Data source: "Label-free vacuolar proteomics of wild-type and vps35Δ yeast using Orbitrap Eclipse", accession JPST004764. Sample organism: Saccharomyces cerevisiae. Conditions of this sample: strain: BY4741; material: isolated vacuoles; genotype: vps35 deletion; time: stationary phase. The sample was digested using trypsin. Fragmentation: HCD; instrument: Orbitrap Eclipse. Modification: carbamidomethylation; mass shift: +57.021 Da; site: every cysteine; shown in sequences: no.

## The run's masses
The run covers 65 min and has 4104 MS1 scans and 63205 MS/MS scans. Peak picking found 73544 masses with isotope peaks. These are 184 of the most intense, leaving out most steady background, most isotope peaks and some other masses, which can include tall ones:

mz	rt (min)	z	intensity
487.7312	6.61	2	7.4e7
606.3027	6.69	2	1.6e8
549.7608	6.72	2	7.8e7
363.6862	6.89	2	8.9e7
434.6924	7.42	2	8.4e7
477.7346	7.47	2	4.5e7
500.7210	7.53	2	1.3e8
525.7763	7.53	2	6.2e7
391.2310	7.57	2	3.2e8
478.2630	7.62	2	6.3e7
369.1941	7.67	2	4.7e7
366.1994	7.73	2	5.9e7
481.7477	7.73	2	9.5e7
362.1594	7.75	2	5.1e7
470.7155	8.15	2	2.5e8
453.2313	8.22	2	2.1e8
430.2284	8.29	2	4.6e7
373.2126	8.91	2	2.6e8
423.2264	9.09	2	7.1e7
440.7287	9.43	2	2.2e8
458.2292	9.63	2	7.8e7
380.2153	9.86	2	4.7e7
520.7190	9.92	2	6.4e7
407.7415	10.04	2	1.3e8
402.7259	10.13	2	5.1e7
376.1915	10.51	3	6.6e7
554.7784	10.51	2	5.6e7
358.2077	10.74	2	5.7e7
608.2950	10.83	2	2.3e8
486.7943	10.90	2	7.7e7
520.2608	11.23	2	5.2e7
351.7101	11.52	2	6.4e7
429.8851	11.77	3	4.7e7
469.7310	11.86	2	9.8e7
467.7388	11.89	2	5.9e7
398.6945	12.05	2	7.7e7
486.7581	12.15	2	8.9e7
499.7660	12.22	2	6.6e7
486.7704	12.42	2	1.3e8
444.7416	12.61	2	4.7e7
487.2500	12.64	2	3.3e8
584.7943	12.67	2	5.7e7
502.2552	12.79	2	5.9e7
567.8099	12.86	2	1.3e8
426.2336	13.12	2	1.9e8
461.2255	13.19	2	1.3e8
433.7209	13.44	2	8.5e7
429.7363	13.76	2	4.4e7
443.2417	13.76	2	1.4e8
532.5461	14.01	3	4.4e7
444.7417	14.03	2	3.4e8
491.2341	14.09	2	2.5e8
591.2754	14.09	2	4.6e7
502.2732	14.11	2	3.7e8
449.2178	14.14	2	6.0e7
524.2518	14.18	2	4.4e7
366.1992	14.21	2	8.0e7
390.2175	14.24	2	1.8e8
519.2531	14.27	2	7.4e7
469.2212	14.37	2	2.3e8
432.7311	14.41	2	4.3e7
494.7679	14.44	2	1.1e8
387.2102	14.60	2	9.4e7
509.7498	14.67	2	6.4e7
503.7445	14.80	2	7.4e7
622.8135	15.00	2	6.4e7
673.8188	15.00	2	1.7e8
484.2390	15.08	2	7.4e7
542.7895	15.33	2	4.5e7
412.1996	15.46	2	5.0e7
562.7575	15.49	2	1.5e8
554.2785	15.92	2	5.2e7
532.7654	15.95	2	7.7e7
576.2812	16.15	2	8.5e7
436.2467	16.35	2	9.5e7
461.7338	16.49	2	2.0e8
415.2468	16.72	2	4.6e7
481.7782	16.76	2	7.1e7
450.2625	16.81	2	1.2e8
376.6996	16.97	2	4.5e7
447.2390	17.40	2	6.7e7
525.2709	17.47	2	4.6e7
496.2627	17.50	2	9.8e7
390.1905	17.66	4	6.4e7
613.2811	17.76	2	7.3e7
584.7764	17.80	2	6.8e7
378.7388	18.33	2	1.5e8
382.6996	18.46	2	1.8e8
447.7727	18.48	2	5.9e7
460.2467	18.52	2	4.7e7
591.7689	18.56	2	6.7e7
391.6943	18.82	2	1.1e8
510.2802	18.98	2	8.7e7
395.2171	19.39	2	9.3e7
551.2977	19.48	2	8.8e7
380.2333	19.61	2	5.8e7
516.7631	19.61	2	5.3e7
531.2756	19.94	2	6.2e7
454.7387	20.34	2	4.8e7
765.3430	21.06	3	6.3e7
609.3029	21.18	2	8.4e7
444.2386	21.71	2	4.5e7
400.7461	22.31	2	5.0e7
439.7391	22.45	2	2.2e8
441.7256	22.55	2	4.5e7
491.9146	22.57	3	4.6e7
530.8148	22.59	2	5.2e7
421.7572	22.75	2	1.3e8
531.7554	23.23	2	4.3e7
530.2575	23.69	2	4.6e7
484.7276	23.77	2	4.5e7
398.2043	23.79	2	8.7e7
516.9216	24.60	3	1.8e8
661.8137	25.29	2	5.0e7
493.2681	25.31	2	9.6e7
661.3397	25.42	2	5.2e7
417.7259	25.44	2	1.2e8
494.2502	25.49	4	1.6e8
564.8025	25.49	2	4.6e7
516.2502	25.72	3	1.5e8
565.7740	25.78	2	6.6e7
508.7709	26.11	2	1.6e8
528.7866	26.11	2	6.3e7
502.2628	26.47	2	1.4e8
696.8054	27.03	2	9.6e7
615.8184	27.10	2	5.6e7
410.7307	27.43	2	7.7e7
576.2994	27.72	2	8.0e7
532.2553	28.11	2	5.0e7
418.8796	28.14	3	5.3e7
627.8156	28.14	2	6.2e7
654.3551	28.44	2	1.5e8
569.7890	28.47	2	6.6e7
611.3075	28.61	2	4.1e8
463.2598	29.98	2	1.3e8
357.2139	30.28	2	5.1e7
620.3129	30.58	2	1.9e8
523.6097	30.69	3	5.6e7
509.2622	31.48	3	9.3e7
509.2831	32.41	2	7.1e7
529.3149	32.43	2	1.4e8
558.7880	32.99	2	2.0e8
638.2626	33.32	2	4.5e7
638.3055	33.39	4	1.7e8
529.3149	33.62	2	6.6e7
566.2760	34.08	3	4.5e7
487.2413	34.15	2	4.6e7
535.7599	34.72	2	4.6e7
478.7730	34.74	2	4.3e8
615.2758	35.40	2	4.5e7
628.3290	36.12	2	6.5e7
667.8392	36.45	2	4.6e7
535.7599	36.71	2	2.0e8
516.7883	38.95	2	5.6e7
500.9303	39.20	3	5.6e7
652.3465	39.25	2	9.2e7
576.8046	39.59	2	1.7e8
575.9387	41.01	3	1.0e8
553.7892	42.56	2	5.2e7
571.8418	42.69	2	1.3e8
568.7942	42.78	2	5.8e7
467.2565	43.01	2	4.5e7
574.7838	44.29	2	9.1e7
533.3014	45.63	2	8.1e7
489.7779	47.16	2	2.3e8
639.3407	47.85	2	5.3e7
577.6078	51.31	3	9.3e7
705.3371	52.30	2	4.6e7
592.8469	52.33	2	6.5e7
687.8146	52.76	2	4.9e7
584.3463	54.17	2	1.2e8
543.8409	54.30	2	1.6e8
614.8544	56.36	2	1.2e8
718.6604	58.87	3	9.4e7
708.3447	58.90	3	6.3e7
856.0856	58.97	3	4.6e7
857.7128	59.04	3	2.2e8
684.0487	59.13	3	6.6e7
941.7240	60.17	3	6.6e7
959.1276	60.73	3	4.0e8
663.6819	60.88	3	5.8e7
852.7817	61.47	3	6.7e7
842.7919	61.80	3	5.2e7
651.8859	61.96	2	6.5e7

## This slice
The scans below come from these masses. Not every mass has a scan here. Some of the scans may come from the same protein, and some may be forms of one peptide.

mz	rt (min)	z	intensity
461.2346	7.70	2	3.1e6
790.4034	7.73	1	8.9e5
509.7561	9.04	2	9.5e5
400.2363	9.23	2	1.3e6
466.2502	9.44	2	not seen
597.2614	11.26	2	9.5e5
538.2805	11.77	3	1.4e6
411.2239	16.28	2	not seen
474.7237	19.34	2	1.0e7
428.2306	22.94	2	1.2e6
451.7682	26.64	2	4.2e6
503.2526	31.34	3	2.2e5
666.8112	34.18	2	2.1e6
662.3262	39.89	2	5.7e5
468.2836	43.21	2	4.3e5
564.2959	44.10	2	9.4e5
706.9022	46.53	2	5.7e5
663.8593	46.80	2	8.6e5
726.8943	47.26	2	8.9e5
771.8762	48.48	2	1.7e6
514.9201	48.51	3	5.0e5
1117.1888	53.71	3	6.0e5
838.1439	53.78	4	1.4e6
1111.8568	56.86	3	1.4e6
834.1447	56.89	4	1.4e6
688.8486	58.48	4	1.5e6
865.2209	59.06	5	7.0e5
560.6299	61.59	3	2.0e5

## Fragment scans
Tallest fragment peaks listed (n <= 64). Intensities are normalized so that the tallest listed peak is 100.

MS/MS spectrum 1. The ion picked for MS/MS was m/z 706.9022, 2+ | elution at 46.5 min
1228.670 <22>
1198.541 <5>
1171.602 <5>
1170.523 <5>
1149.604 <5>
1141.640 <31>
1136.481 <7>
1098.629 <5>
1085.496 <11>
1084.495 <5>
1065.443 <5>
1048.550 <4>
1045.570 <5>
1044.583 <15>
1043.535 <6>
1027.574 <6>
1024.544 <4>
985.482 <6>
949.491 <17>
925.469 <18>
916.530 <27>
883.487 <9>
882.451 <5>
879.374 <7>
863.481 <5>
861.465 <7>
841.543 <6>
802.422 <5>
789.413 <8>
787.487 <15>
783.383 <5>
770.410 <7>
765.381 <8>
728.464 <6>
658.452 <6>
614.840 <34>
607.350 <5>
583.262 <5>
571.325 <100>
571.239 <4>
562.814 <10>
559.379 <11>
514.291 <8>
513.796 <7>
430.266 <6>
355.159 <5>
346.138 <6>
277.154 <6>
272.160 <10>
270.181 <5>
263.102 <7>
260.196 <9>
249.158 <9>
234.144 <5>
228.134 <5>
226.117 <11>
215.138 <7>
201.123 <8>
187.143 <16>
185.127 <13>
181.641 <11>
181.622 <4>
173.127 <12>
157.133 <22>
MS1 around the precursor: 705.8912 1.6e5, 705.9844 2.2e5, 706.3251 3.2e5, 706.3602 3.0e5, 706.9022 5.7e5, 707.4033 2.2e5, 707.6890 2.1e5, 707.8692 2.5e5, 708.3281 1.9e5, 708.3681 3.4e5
Matched peaks: 260.196 (y2 +IK), 559.379 (y5 +SLV), 658.452 (y6 +V), 787.487 (y7 +E), 916.530 (y8 +E), 1044.583 (y9 +Q), 1141.640 (y10 +P), 571.325 (y10^2), 1228.670 (y11 +S), 614.840 (y11^2), 185.127 (b2 +AI), 272.160 (b3 +S), 513.796 (y9-18^2), 514.291 (y9-17^2), 562.814 (y10-17^2), 157.133 (a2), 173.127 (int. IS-28), 201.123 (int. IS), 226.117 (int. PQ), 355.159 (int. PQE)
Call: AISPQEEVSLVIK [99%]

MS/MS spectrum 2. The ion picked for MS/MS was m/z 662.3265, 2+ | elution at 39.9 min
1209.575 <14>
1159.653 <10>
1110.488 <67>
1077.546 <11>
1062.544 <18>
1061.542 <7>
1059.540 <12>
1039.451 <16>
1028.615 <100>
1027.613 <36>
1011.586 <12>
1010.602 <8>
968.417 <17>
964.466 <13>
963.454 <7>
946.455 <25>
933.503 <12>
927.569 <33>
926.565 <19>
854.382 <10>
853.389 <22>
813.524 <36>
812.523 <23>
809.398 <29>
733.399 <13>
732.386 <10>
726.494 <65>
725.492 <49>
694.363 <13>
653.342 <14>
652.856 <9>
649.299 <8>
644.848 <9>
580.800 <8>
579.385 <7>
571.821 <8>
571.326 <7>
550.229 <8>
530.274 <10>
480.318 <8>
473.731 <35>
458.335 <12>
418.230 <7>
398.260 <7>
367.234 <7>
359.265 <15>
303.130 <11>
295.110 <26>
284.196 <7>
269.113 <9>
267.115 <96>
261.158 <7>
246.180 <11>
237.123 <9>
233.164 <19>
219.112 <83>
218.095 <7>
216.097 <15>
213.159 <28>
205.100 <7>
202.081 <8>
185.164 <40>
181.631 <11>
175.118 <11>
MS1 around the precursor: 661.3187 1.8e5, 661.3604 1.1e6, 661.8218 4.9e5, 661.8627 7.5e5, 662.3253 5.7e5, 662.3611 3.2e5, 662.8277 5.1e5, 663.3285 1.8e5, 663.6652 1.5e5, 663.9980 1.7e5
Matched peaks: 175.118 (y1 +R), 694.363 (y5), 809.398 (y6 +D), 946.455 (y7 +H), 473.731 (y7^2), 1059.540 (y8 +L), 530.274 (y8^2), 580.800 (y9^2 +T), 237.123 (a2)
Call: YTLHDFQIMR [90%]

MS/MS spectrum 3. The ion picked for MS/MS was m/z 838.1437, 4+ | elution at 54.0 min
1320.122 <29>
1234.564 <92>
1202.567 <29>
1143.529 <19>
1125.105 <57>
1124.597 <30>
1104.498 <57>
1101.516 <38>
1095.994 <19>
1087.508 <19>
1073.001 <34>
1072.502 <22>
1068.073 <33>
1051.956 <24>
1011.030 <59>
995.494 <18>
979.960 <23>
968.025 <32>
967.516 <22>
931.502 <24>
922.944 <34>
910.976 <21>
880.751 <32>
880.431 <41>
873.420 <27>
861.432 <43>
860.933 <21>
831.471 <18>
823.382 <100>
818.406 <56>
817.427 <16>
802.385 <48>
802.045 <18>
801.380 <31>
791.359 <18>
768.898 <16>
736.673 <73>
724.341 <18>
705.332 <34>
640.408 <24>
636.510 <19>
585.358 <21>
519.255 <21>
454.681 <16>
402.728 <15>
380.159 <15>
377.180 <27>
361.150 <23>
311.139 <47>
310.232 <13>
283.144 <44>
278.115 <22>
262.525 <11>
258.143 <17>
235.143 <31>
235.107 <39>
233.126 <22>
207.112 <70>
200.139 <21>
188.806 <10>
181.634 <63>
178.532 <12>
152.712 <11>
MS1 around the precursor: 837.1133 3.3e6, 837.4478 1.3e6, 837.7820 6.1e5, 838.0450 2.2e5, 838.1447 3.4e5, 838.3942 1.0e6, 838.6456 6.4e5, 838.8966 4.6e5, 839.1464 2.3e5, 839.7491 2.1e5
Matched peaks: 519.255 (y4), 705.332 (y5 +W), 818.406 (y6 +L), 931.502 (y7 +L), 922.944 (y15^2), 1104.498 (y18^2 +PEH), 736.673 (y18^3), 1234.564 (y20^2 +PY), 823.382 (y20^3), 235.107 (b2 +SF), 801.380 (y6-17), 1095.994 (y18-17^2), 1202.567 (y20-64^2), 380.159 (b3-18), 207.112 (a2), 258.143 (int. TVG)
Call: SFYNTVGIPYPEHVGM(ox)SEEQHLLWETNR [90%]

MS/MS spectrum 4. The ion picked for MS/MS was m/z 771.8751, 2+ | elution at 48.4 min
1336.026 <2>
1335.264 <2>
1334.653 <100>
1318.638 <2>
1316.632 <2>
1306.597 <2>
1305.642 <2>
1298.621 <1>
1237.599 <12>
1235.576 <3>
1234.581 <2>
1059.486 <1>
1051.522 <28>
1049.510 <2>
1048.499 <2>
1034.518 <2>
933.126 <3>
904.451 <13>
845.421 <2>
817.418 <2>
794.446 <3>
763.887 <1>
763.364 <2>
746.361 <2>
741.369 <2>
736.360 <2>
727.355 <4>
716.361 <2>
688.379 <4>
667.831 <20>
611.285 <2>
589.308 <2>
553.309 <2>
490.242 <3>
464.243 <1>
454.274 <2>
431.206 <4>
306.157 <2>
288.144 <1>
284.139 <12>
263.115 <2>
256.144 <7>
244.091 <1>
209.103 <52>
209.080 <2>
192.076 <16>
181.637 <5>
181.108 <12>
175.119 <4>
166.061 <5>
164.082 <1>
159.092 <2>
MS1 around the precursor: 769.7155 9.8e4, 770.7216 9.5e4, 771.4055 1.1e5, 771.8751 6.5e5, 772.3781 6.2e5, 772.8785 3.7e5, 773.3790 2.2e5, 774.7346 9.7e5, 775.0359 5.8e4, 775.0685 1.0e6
Matched peaks: 175.119 (y1 +R), 490.242 (y3 +WE), 589.308 (y4 +V), 688.379 (y5 +V), 817.418 (y6 +E), 904.451 (y7 +S), 1051.522 (y8 +F), 1237.599 (y9 +W), 1334.653 (y10 +P), 667.831 (y10^2), 736.360 (y11^2 +H), 209.103 (b2 +AH), 306.157 (b3 +P), 1316.632 (y10-18), 727.355 (y11-18^2), 288.144 (b3-18), 181.108 (a2), 763.364 (p-17^2), 256.144 (int. PW-28), 284.139 (int. PW), 431.206 (int. PWF), 159.092 (Imm-W)
Call: AHPWFSEVVWER [99%]

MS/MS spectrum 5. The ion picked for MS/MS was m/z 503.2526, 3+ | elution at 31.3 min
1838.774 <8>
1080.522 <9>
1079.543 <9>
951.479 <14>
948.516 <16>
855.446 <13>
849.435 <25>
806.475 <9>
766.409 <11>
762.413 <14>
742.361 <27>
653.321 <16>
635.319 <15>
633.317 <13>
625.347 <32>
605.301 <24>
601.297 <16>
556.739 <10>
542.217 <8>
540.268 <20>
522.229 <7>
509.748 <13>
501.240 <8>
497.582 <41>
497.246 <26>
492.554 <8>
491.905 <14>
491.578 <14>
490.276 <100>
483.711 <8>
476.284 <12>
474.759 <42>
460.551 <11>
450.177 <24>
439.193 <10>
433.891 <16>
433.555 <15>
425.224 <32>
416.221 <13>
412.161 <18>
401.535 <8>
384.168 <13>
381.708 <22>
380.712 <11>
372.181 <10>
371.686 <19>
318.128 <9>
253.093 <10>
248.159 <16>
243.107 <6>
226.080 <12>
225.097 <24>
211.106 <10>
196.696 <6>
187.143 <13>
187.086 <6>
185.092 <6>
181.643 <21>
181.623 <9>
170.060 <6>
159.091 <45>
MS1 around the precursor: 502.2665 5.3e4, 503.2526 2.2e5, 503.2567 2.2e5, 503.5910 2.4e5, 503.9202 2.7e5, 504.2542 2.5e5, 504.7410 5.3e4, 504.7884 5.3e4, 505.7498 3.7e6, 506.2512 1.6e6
Matched peaks: 248.159 (y2 +TK), 625.347 (y5 +TYL), 762.413 (y6 +H), 381.708 (y6^2), 849.435 (y7 +S), 425.224 (y7^2), 948.516 (y8 +V), 474.759 (y8^2), 1079.543 (y9 +M), 540.268 (y9^2), 633.317 (y10^2 +W), 243.107 (b2 +QN), 416.221 (y7-18^2), 225.097 (b2-18), 226.080 (b2-17), 412.161 (b3-17), 542.217 (b4-18), 483.711 (b8-18^2), 497.246 (p-18^3), 159.091 (Imm-W), 497.582 (p-18^3+i)
Call: QNWMVSHTYLTK [90%]

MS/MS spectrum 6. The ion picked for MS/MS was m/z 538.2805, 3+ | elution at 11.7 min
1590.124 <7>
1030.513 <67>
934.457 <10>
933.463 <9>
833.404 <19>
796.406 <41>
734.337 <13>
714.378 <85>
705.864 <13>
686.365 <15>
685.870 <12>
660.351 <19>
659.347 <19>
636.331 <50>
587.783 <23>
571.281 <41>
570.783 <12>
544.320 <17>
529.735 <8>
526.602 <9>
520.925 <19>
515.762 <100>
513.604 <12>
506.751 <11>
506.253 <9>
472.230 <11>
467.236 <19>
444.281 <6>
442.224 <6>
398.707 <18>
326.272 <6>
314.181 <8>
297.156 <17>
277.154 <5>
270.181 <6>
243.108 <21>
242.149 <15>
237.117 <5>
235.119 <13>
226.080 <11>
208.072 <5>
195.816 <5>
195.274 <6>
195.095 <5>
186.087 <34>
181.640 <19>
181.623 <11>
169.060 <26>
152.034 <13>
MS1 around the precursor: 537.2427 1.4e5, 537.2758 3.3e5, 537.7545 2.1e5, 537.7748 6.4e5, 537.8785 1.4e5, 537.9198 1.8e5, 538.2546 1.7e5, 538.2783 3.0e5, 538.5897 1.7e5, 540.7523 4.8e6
Matched peaks: 544.320 (y4), 659.347 (y5 +D), 796.406 (y6 +H), 398.707 (y6^2), 933.463 (y7 +H), 467.236 (y7^2), 1030.513 (y8 +P), 515.762 (y8^2), 636.331 (y10^2 +LQ), 685.870 (y11^2 +V), 714.378 (y12^2 +G), 186.087 (b2 +GQ), 243.108 (b3 +G), 506.751 (y8-18^2), 570.783 (y9-18^2), 571.281 (y9-17^2), 705.864 (y12-17^2), 169.060 (b2-17), 226.080 (b3-17), 235.119 (int. PH), 242.149 (int. LQ), 270.181 (int. GVL)
Call: GQGVLQPHHDLQQR [99%]

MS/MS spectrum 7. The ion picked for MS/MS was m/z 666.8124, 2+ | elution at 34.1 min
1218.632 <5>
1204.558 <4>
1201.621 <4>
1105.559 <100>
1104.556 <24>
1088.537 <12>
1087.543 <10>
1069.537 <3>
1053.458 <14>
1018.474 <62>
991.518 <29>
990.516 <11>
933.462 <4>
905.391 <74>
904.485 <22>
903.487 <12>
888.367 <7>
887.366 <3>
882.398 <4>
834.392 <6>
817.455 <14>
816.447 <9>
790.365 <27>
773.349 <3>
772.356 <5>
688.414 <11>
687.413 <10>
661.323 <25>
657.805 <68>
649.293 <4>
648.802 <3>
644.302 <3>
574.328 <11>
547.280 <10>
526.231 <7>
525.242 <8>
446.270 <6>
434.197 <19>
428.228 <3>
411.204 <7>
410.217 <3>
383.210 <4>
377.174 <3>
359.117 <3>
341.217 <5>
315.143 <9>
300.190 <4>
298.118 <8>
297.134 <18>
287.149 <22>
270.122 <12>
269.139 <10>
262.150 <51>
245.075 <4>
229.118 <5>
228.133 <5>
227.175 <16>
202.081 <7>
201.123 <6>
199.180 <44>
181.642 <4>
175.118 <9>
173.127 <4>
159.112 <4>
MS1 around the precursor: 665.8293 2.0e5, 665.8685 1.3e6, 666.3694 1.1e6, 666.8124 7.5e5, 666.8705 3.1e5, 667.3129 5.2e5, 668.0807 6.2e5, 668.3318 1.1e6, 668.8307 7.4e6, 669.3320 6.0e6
Matched peaks: 175.118 (y1 +R), 262.150 (y2 +S), 377.174 (y3 +D), 434.197 (y4 +G), 547.280 (y5 +L), 661.323 (y6 +N), 790.365 (y7 +E), 905.391 (y8 +D), 1018.474 (y9 +I), 1204.558 (y10 +W), 315.143 (b2 +QW), 428.228 (b3 +I), 644.302 (y6-17), 772.356 (y7-18), 888.367 (y8-17), 297.134 (b2-18), 298.118 (b2-17), 410.217 (b3-18), 411.204 (b3-17), 525.242 (b4-18), 526.231 (b4-17), 882.398 (b7-17), 1053.458 (b9-18), 287.149 (a2), 657.805 (p-18^2), 201.123 (int. ID-28), 228.133 (int. NL), 229.118 (int. ID), 245.075 (int. DE), 359.117 (int. DEN)
Call: QWIDENLGDSR [99%]

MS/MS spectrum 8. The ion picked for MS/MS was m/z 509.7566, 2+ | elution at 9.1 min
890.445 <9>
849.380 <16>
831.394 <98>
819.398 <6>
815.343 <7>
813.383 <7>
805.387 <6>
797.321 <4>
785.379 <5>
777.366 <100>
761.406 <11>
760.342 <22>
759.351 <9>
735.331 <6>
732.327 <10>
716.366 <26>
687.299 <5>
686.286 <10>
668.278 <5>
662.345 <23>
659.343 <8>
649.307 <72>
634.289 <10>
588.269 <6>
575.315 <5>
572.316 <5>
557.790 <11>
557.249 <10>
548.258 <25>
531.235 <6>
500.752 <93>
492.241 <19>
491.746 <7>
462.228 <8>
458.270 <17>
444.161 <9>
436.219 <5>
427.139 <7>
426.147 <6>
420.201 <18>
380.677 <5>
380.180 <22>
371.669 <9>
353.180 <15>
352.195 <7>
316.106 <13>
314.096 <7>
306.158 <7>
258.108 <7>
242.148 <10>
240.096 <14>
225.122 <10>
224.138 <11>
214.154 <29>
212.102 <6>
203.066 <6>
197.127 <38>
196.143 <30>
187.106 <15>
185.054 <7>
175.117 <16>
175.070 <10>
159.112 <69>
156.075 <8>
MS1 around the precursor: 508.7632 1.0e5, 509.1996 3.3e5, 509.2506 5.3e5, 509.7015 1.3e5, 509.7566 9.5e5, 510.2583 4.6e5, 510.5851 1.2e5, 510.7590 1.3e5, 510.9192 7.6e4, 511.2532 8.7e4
Matched peaks: 175.117 (y1 +R), 306.158 (y2 +M), 420.201 (y3 +N), 548.258 (y4 +Q), 649.307 (y5 +T), 777.366 (y6 +Q), 890.445 (y7 +I), 242.148 (b2 +QI), 531.235 (y4-17), 759.351 (y6-18), 760.342 (y6-17), 380.180 (y6-18^2), 380.677 (y6-17^2), 224.138 (b2-18), 225.122 (b2-17), 352.195 (b3-18), 353.180 (b3-17), 214.154 (a2), 500.752 (p-18^2)
Call: QIQTQNMR [99%]

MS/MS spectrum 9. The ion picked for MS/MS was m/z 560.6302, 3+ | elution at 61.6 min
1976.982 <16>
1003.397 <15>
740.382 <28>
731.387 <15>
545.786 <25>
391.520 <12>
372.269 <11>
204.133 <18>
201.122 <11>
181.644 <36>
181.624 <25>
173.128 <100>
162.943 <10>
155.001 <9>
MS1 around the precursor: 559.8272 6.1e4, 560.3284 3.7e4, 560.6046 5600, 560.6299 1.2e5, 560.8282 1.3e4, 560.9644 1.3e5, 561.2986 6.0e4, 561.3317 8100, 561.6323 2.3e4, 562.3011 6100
Matched peaks: 204.133 (y2 +GK), 545.786 (y9^2), 740.382 (y12^2 +EFL), 201.122 (b2 +SL), 731.387 (y12-18^2), 173.128 (a2)
Call: SLEFLHNFFVELGK [60%]; something unlisted [40%]

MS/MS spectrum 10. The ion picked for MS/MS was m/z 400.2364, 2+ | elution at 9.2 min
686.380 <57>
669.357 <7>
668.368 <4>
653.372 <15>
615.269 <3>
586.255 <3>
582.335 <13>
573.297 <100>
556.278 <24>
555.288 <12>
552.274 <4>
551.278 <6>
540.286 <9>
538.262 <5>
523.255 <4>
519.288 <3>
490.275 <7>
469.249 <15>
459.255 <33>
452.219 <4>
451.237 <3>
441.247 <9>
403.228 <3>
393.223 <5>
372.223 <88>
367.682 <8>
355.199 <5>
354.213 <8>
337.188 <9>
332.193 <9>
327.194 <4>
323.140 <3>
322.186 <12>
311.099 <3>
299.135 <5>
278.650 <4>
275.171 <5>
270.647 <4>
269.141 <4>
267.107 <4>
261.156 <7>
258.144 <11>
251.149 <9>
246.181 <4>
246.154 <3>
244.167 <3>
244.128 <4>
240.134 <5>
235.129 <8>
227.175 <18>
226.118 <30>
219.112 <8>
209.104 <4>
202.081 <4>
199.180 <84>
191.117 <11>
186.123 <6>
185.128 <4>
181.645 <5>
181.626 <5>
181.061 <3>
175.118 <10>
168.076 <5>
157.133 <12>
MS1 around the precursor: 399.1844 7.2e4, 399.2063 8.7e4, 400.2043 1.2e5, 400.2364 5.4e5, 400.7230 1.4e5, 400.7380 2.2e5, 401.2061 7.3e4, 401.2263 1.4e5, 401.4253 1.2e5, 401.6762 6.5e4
Matched peaks: 275.171 (y2 +QK), 372.223 (y3 +P), 459.255 (y4 +S), 573.297 (y5 +N), 686.380 (y6 +L), 227.175 (b2 +LL), 258.144 (y2-17), 354.213 (y3-18), 355.199 (y3-17), 441.247 (y4-18), 555.288 (y5-18), 668.368 (y6-18), 669.357 (y6-17), 199.180 (a2), 202.081 (int. NS), 226.118 (int. PQ), 299.135 (int. NSP)
Call: LLNSPQK [99%]
Probable second peptide in the scan: FALHANK (2+), giving 219.112 (b2), 261.156 (y2), 332.193 (y3), 469.249 (y4), 582.335 (y5), 653.372 (y6)

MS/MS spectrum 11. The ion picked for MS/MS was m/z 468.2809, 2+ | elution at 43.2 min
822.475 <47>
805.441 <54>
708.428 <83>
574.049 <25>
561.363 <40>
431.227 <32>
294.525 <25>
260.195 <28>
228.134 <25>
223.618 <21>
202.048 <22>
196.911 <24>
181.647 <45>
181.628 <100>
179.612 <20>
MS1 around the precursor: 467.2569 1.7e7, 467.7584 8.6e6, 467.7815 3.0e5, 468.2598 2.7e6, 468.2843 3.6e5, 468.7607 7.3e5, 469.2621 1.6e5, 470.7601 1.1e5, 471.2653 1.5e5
Matched peaks: 260.195 (y2 +IK), 561.363 (y5 +TSI), 708.428 (y6 +F), 822.475 (y7 +N), 228.134 (b2 +LN), 805.441 (y7-17)
Call: LNFTSIIK [99%]

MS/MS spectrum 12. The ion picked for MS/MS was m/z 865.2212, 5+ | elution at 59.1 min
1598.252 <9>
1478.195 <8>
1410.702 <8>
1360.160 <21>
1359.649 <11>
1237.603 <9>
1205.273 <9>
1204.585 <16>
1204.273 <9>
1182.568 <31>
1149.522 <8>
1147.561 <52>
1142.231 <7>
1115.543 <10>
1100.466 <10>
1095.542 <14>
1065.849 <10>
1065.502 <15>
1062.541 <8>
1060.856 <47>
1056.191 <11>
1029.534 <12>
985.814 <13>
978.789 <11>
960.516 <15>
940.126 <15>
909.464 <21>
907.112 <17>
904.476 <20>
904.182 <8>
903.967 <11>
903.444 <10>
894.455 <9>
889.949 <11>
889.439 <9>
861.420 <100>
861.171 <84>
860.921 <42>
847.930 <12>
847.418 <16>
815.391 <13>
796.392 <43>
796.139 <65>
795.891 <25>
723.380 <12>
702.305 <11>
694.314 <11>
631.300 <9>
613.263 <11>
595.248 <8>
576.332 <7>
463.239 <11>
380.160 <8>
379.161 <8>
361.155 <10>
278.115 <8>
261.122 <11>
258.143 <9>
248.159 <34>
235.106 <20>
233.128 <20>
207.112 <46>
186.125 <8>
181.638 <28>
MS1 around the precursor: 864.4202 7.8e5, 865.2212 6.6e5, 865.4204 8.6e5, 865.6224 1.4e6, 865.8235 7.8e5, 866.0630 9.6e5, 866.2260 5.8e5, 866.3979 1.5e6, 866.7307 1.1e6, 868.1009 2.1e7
Relative to scan 3, this peptide measures about 972.52 Da heavier. Recurring here: that scan's b2. Moved by the same mass, divided by the ion's charge: that scan's y18^3 to 1060.856 (y27^3 here), y20^3 to 1147.561 (y29^3 here).
Matched peaks: 248.159 (y2 +TK), 894.455 (y8), 847.418 (y14^2), 903.967 (y15^2 +L), 960.516 (y16^2 +L), 1359.649 (y23^2), 1060.856 (y27^3), 1147.561 (y29^3 +PY), 1204.273 (y31^3 +GI), 235.106 (b2 +SF), 613.263 (b5 +YNT), 380.160 (b3-18), 595.248 (b5-18), 694.314 (b6-18), 207.112 (a2), 258.143 (int. TVG), 379.161 (int. YNT), 904.476 (y15^2+i), 1360.160 (y23^2+i)
Call: SFYNTVGIPYPEHVGMSEEQHLLWETNRLPLSAYDTK [90%]

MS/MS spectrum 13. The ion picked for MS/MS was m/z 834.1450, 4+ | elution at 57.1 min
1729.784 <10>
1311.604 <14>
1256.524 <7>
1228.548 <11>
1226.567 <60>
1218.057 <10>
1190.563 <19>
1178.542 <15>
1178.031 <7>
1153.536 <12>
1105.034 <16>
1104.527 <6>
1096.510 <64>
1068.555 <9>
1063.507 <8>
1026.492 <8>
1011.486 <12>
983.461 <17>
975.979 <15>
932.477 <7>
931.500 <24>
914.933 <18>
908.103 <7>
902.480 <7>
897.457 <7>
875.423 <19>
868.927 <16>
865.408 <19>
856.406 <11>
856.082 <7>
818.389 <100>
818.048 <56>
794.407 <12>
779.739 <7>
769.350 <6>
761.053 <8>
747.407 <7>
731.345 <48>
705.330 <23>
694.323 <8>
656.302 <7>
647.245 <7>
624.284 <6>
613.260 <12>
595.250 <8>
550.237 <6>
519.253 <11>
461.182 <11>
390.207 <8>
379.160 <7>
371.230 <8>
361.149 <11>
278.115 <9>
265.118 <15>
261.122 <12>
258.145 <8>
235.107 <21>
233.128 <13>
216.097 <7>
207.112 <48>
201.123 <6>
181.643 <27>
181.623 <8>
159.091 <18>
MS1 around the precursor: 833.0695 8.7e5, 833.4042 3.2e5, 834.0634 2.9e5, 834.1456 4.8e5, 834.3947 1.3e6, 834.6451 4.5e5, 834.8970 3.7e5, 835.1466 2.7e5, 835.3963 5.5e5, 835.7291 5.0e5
Against scan 3, the neutral mass is about 15.99 Da lighter. The peaks in common include scan 3's b2, y4, y5 and y7. Moved by the same mass, divided by the ion's charge: scan 3's y15^2 to 914.933, y18^2 to 1096.510, y18^3 to 731.345, y20^2 to 1226.567, y20^3 to 818.048.
Matched peaks: 390.207 (y3 +TNR), 519.253 (y4 +E), 705.330 (y5 +W), 931.500 (y7 +LL), 1068.555 (y8 +H), 1729.784 (y14), 865.408 (y14^2), 914.933 (y15^2 +V), 983.461 (y16^2 +H), 1096.510 (y18^2 +PE), 731.345 (y18^3), 1178.031 (y19^2 +Y), 1226.567 (y20^2 +P), 818.048 (y20^3), 235.107 (b2 +SF), 613.260 (b5 +YNT), 769.350 (b7 +VG), 1218.057 (y20-17^2), 595.250 (b5-18), 694.323 (b6-18), 207.112 (a2), 201.123 (int. TV), 216.097 (int. NT), 233.128 (int. PY-28), 258.145 (int. TVG), 261.122 (int. PY), 278.115 (int. YN), 361.149 (int. YNT-18), 371.230 (int. TVGI), 379.160 (int. YNT), 159.091 (Imm-W), 818.389 (y20^3+i), 1178.542 (y19^2+i)
Call: SFYNTVGIPYPEHVGMSEEQHLLWETNR [99%]

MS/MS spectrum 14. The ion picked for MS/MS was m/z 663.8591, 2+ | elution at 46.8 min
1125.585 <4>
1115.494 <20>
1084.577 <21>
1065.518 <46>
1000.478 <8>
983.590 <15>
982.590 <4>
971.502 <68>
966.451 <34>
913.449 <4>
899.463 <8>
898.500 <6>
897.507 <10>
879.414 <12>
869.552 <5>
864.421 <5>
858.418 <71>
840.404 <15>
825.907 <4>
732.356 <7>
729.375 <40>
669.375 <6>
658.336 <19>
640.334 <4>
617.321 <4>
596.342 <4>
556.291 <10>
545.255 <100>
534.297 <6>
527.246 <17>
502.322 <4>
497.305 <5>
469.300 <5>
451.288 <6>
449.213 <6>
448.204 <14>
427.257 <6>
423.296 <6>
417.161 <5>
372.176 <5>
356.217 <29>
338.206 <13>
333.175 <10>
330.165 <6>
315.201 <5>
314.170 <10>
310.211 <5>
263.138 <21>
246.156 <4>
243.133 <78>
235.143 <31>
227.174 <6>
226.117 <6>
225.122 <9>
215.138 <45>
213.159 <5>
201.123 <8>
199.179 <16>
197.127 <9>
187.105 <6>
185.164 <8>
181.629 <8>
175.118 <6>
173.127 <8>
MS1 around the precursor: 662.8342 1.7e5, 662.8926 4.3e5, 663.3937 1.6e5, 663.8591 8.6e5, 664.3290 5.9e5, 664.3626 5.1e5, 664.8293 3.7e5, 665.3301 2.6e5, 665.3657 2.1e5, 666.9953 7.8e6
Matched peaks: 333.175 (y3 +GEK), 448.204 (y4 +N(deam)), 545.255 (y5 +P), 658.336 (y6 +L), 729.375 (y7 +A), 858.418 (y8 +E), 971.502 (y9 +I), 1084.577 (y10 +I), 243.133 (b2 +EL), 356.217 (b3 +I), 469.300 (b4 +I), 669.375 (b6 +EA), 527.246 (y5-18), 640.334 (y6-18), 840.404 (y8-18), 225.122 (b2-18), 338.206 (b3-18), 451.288 (b4-18), 215.138 (a2), 199.179 (int. LI-28), 227.174 (int. LI), 314.170 (int. IEA), 427.257 (int. IIEA)
Call: ELIIEALPN(deam)GEK [99%]

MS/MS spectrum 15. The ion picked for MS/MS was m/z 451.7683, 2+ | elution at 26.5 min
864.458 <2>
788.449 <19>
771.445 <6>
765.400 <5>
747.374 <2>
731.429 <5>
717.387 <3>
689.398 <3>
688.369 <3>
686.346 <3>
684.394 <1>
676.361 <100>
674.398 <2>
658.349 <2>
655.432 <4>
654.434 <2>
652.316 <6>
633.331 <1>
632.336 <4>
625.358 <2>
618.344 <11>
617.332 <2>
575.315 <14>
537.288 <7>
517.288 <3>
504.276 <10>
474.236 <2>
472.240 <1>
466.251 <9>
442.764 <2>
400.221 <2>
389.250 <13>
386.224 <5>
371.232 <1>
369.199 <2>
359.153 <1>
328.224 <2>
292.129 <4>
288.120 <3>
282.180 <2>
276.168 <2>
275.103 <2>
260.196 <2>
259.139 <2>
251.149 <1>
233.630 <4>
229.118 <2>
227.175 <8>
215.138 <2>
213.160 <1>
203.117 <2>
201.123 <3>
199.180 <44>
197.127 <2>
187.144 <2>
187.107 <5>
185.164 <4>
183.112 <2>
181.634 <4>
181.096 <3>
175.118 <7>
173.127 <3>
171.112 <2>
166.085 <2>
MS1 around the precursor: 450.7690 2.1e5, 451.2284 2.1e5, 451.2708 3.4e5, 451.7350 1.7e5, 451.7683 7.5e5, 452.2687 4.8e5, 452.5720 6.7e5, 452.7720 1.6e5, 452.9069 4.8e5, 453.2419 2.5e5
Matched peaks: 175.118 (y1 +R), 276.168 (y2 +T), 389.250 (y3 +L), 504.276 (y4 +D), 575.315 (y5 +A), 676.361 (y6 +T), 227.175 (b2 +LI), 328.224 (b3 +T), 259.139 (y2-17), 658.349 (y6-18), 386.224 (y7-18^2), 199.180 (a2), 442.764 (p-18^2), 187.144 (int. IT-28), 197.127 (int. IT-18), 201.123 (int. DL-28), 215.138 (int. IT), 229.118 (int. DL), 288.120 (int. TAD)
Call: LITADLTR [99%]

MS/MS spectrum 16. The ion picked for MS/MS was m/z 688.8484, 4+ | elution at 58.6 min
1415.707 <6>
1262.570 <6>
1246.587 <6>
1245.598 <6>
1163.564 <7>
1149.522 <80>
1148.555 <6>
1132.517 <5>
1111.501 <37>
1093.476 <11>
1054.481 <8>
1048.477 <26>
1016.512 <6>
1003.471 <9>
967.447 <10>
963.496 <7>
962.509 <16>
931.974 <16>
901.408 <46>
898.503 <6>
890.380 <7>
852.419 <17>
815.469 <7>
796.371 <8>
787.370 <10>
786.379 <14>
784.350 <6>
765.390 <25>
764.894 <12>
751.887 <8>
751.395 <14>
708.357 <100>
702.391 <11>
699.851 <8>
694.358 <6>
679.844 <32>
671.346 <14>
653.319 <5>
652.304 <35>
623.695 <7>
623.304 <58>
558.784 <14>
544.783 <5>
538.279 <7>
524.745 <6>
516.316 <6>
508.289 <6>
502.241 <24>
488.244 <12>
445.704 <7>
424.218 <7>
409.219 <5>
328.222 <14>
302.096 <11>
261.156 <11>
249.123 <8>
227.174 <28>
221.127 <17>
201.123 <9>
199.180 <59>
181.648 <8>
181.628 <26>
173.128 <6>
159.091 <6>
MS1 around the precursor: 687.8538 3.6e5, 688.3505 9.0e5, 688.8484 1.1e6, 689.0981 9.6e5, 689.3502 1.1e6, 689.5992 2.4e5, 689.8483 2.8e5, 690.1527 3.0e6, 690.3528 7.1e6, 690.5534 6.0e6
Matched peaks: 261.156 (y2 +NK), 424.218 (y3 +Y), 652.304 (y5 +NN), 765.390 (y6 +I), 852.419 (y7 +S), 967.447 (y8 +D), 1054.481 (y9 +S), 1111.501 (y10 +G), 445.704 (b7^2), 1003.471 (b8 +I), 502.241 (b8^2), 558.784 (b9^2 +L), 1245.598 (b10 +E), 623.304 (b10^2), 679.844 (b11^2 +L), 1415.707 (b12 +G), 708.357 (b12^2), 764.894 (b13^2 +L), 699.851 (b12-17^2), 201.123 (a2), 199.180 (int. LI-28), 227.174 (int. LI)
Call: DLIHHCNILELGLIGSDSINNYNK [99%]

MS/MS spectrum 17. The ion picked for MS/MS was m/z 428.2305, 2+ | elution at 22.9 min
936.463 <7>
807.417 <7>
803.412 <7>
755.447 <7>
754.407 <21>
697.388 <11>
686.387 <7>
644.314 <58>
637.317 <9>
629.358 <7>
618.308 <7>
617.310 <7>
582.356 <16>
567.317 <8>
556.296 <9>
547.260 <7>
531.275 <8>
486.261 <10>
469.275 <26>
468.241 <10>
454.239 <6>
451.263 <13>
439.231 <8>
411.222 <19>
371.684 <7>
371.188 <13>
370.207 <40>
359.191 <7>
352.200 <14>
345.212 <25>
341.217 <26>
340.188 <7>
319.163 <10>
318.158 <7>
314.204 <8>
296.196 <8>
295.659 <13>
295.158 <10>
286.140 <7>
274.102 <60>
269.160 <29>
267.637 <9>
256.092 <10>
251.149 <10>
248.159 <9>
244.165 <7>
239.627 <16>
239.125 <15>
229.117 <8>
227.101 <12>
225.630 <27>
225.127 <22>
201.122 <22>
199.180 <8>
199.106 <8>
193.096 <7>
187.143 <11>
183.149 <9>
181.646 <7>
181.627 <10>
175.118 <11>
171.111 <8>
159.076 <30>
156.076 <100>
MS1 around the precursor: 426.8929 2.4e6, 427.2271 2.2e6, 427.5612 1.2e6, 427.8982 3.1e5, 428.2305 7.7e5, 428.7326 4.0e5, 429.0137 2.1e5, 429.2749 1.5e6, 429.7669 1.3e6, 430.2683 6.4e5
Matched peaks: 156.076 (y1 +H), 269.160 (y2 +I), 370.207 (y3 +T), 469.275 (y4 +V), 582.356 (y5 +L), 697.388 (y6 +D), 754.407 (y7 +G), 159.076 (b2 +TG), 274.102 (b3 +D), 251.149 (y2-18), 352.200 (y3-18), 451.263 (y4-18), 340.188 (y6-18^2), 256.092 (b3-18), 468.241 (b5-18), 201.122 (int. VT), 229.117 (int. DL), 286.140 (int. GDL), 296.196 (int. LVT-18), 314.204 (int. LVT)
Call: TGDLVTIH [99%]

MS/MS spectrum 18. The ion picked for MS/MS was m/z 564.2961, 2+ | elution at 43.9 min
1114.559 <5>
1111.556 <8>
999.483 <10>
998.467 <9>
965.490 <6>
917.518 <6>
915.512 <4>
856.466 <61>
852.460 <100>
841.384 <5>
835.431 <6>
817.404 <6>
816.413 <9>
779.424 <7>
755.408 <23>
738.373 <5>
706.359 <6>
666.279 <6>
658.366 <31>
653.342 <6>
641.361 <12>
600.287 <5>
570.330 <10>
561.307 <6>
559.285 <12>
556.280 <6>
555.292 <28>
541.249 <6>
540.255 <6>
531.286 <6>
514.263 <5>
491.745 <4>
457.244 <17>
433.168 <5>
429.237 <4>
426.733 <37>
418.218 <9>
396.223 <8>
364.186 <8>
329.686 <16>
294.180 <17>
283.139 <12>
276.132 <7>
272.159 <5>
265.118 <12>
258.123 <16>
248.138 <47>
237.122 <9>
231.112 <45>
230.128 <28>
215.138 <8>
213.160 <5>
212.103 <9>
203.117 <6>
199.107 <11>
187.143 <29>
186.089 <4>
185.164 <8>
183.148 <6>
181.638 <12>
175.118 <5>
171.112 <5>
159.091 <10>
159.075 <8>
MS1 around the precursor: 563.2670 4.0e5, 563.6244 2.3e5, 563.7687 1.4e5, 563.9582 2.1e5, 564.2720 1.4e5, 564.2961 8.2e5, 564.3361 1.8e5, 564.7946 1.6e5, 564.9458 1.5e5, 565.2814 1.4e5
Matched peaks: 294.180 (y2 +FK), 457.244 (y3 +Y), 570.330 (y4 +L), 641.361 (y5 +A), 755.408 (y6 +N), 852.460 (y7 +P), 426.733 (y7^2), 276.132 (b2 +QF), 738.373 (y6-17), 835.431 (y7-17), 418.218 (y7-17^2), 258.123 (b2-18), 540.255 (b5-18), 653.342 (b6-18), 248.138 (a2), 555.292 (p-18^2), 186.089 (int. NA), 212.103 (int. PN), 283.139 (int. PNA), 396.223 (int. PNAL), 559.285 (int. PNALY), 706.359 (int. PNALYF)
Call: QFPNALYFK [99%]

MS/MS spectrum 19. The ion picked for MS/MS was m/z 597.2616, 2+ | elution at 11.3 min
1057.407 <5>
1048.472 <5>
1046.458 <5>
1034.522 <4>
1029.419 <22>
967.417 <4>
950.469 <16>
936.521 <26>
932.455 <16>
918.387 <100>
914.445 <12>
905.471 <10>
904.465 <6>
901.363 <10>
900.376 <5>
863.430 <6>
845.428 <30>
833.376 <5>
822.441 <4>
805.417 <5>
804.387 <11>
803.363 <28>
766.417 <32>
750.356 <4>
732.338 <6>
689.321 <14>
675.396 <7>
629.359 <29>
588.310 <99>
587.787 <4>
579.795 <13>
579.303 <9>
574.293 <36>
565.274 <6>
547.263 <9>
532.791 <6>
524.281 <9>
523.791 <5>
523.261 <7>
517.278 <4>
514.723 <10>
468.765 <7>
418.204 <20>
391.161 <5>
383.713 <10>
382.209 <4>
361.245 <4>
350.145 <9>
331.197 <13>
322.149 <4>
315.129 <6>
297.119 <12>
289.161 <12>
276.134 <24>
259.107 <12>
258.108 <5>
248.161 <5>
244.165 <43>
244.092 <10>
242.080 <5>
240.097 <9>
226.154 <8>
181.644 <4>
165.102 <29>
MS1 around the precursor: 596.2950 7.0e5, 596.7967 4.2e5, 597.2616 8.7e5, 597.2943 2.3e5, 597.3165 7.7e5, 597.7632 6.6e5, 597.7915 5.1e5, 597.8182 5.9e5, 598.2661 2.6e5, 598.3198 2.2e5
Matched peaks: 289.161 (y2 +NR), 418.204 (y3 +E), 517.278 (y4 +V), 574.293 (y5 +G), 689.321 (y6 +D), 803.363 (y7 +N), 918.387 (y8 +D), 1046.458 (y9 +Q), 276.134 (b2 +FQ), 391.161 (b3 +D), 900.376 (y8-18), 901.363 (y8-17), 1029.419 (y9-17), 514.723 (y9-18^2), 259.107 (b2-17)
Call: FQDNDGVENR [99%]

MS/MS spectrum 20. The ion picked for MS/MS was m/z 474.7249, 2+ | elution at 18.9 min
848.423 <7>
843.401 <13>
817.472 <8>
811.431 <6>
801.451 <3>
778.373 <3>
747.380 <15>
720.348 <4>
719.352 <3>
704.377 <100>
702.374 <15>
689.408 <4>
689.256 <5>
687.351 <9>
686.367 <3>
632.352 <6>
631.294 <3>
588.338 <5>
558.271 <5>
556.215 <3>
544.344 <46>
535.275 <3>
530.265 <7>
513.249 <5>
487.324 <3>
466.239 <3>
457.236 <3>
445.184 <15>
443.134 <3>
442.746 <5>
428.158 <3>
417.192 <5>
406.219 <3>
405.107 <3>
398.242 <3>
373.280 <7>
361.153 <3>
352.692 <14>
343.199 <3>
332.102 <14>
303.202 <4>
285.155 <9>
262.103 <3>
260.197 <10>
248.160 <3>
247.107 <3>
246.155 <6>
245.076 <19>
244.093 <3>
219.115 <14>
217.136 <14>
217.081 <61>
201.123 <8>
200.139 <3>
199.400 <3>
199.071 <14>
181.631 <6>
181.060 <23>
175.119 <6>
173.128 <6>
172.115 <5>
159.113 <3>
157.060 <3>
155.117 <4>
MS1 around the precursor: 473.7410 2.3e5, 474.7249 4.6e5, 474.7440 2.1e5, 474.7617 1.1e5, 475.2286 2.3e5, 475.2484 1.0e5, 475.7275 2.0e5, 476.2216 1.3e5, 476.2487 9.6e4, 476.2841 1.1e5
Matched peaks: 260.197 (y2 +LK), 373.280 (y3 +L), 487.324 (y4 +N), 544.344 (y5 +G), 704.377 (y6 +C), 352.692 (y6^2), 245.076 (b2 +DE), 405.107 (b3 +C), 689.256 (b6 +GNL), 687.351 (y6-17), 217.081 (a2), 285.155 (int. GNL), 332.102 (int. CGN), 398.242 (int. GNLL), 445.184 (int. CGNL)
Call: DECGNLLK [99%]

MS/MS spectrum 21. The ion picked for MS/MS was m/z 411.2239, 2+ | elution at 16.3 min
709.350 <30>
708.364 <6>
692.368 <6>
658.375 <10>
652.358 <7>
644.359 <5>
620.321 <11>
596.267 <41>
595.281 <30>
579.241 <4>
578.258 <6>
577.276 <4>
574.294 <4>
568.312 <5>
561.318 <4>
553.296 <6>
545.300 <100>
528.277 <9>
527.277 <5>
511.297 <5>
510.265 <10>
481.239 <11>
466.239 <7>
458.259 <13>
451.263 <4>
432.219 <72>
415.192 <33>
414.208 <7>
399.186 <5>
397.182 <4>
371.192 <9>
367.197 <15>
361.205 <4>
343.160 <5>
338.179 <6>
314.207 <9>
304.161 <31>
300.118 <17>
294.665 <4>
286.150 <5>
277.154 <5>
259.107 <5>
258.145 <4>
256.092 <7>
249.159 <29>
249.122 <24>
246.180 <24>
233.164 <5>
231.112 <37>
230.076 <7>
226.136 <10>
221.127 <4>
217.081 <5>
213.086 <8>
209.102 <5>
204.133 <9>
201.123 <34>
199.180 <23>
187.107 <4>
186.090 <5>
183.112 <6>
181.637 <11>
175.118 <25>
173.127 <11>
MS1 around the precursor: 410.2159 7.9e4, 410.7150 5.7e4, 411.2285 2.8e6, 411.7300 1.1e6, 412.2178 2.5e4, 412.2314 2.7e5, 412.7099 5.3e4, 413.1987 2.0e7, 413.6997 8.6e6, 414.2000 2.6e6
Matched peaks: 246.180 (y2 +VK), 361.205 (y3 +D), 458.259 (y4 +P), 658.375 (y6 +LS), 277.154 (b2 +YL), 527.277 (y5-18), 249.159 (a2), 300.118 (int. SPD), 399.186 (int. SPDV)
Call: YLSPDVK [98%]

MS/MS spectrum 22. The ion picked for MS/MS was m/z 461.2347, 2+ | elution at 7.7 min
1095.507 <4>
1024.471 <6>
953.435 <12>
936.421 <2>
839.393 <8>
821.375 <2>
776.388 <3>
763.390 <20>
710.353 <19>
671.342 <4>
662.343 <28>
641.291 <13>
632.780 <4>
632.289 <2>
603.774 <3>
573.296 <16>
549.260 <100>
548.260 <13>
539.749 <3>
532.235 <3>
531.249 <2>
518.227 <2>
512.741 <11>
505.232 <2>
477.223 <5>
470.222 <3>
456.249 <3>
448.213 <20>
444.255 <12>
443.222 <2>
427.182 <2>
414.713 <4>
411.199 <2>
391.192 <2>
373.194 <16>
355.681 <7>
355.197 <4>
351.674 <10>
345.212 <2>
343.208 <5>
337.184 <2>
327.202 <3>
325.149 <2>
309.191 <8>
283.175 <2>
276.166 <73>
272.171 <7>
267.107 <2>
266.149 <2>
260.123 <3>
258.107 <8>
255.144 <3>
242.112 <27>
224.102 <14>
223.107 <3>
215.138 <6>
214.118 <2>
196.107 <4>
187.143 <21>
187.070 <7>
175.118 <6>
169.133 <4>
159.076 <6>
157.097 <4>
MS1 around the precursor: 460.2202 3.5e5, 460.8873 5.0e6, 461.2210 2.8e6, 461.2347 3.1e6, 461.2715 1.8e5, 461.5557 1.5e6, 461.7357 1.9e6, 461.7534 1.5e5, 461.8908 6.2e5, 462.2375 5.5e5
Matched peaks: 175.118 (y1 +R), 276.166 (y2 +T), 391.192 (y3 +D), 448.213 (y4 +G), 549.260 (y5 +T), 662.343 (y6 +I), 763.390 (y7 +T), 159.076 (b2 +GT), 260.123 (b3 +T), 531.249 (y5-18), 532.235 (y5-17), 373.194 (y7-18^2), 242.112 (b3-18), 355.197 (b4-18), 187.143 (int. TI-28), 215.138 (int. TI)
Call: GTTITGDTR [99%]

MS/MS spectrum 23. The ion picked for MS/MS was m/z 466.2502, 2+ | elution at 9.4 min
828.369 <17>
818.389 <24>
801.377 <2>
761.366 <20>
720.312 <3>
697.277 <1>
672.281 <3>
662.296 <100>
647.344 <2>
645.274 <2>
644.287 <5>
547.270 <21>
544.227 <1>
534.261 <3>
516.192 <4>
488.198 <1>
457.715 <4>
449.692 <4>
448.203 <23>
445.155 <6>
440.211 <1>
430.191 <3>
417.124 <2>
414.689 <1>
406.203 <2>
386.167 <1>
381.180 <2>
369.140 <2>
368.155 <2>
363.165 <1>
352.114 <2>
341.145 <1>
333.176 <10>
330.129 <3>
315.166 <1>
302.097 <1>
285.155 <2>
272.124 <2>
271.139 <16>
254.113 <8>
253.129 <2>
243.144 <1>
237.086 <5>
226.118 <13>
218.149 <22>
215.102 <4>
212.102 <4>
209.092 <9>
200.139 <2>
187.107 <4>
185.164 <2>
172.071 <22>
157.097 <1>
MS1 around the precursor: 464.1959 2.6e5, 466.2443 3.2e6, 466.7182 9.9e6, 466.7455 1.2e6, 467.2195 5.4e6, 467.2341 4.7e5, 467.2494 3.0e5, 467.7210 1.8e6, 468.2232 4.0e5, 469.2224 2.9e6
Matched peaks: 406.203 (y4), 534.261 (y5 +Q), 647.344 (y6 +L), 285.155 (b3 +IGN), 315.166 (y6-18^2), 801.377 (y8-17)
Call: IGNLQSGSR [90%]
Probable second peptide in the scan: NGVDVDDAK (2+), giving 172.071 (b2), 218.149 (y2), 271.139 (b3), 333.176 (y3), 386.167 (b4), 448.203 (y4), 547.270 (y5), 662.296 (y6), 761.366 (y7), 818.389 (y8)

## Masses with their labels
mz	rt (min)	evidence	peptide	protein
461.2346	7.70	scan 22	GTTITGDTR	MDM20
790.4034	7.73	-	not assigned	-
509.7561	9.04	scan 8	QIQTQNMR	OST1
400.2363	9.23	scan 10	LLNSPQK	MDM20
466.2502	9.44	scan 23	IGNLQSGSR	TPK2
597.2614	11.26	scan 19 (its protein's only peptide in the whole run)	FQDNDGVENR	YTP1 (rests on one peptide)
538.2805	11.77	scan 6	GQGVLQPHHDLQQR	TPK2
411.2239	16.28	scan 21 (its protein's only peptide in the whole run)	YLSPDVK	TFB3 (rests on one peptide)
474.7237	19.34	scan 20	DECGNLLK	MDM20
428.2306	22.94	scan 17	TGDLVTIH	FPR1
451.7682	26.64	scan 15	LITADLTR	TPK2
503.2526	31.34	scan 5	QNWMVSHTYLTK	MDM20
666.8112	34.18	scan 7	QWIDENLGDSR	MDM20
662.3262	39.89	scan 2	YTLHDFQIMR	TPK2
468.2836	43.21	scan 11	LNFTSIIK	TRE2
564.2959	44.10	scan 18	QFPNALYFK	MDM20
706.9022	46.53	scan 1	AISPQEEVSLVIK	OST1
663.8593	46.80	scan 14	ELIIEALPN(deam)GEK	MDM20
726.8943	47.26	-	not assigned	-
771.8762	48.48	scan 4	AHPWFSEVVWER	TPK2
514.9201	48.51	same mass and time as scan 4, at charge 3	AHPWFSEVVWER	TPK2
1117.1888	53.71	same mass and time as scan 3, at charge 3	SFYNTVGIPYPEHVGM(ox)SEEQHLLWETNR	OST1
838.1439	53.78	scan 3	SFYNTVGIPYPEHVGM(ox)SEEQHLLWETNR	OST1
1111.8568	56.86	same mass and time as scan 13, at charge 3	SFYNTVGIPYPEHVGMSEEQHLLWETNR	OST1
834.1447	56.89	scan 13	SFYNTVGIPYPEHVGMSEEQHLLWETNR	OST1
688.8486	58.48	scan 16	DLIHHCNILELGLIGSDSINNYNK	MDM20
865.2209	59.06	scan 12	SFYNTVGIPYPEHVGMSEEQHLLWETNRLPLSAYDTK	OST1
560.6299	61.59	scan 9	SLEFLHNFFVELGK (uncertain)	MDM20, if the peptide is right

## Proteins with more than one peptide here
- Scans 1, 3, 8, 12 and 13: 4 peptides of Dolichyl-diphosphooligosaccharide--protein glycosyltransferase subunit 1 (OST1, P41543). These scans cover residues 122-171 and 276-283 of its 476 residues.
- Scans 2, 4, 6, 15 and 23: 5 peptides of cAMP-dependent protein kinase type 2 (TPK2, P06245). These scans cover residues 24-37, 65-74, 299-306, 308-316 and 320-331 of its 380 residues.
- Scans 5, 7, 10, 14, 16, 18, 20 and 22: 8 peptides of N-terminal acetyltransferase B complex subunit MDM20 (MDM20, Q12387). These scans cover residues 31-39, 68-76, 242-248, 286-296, 360-383, 625-636, 698-709 and 763-770 of its 796 residues. Scan 9 may belong here too.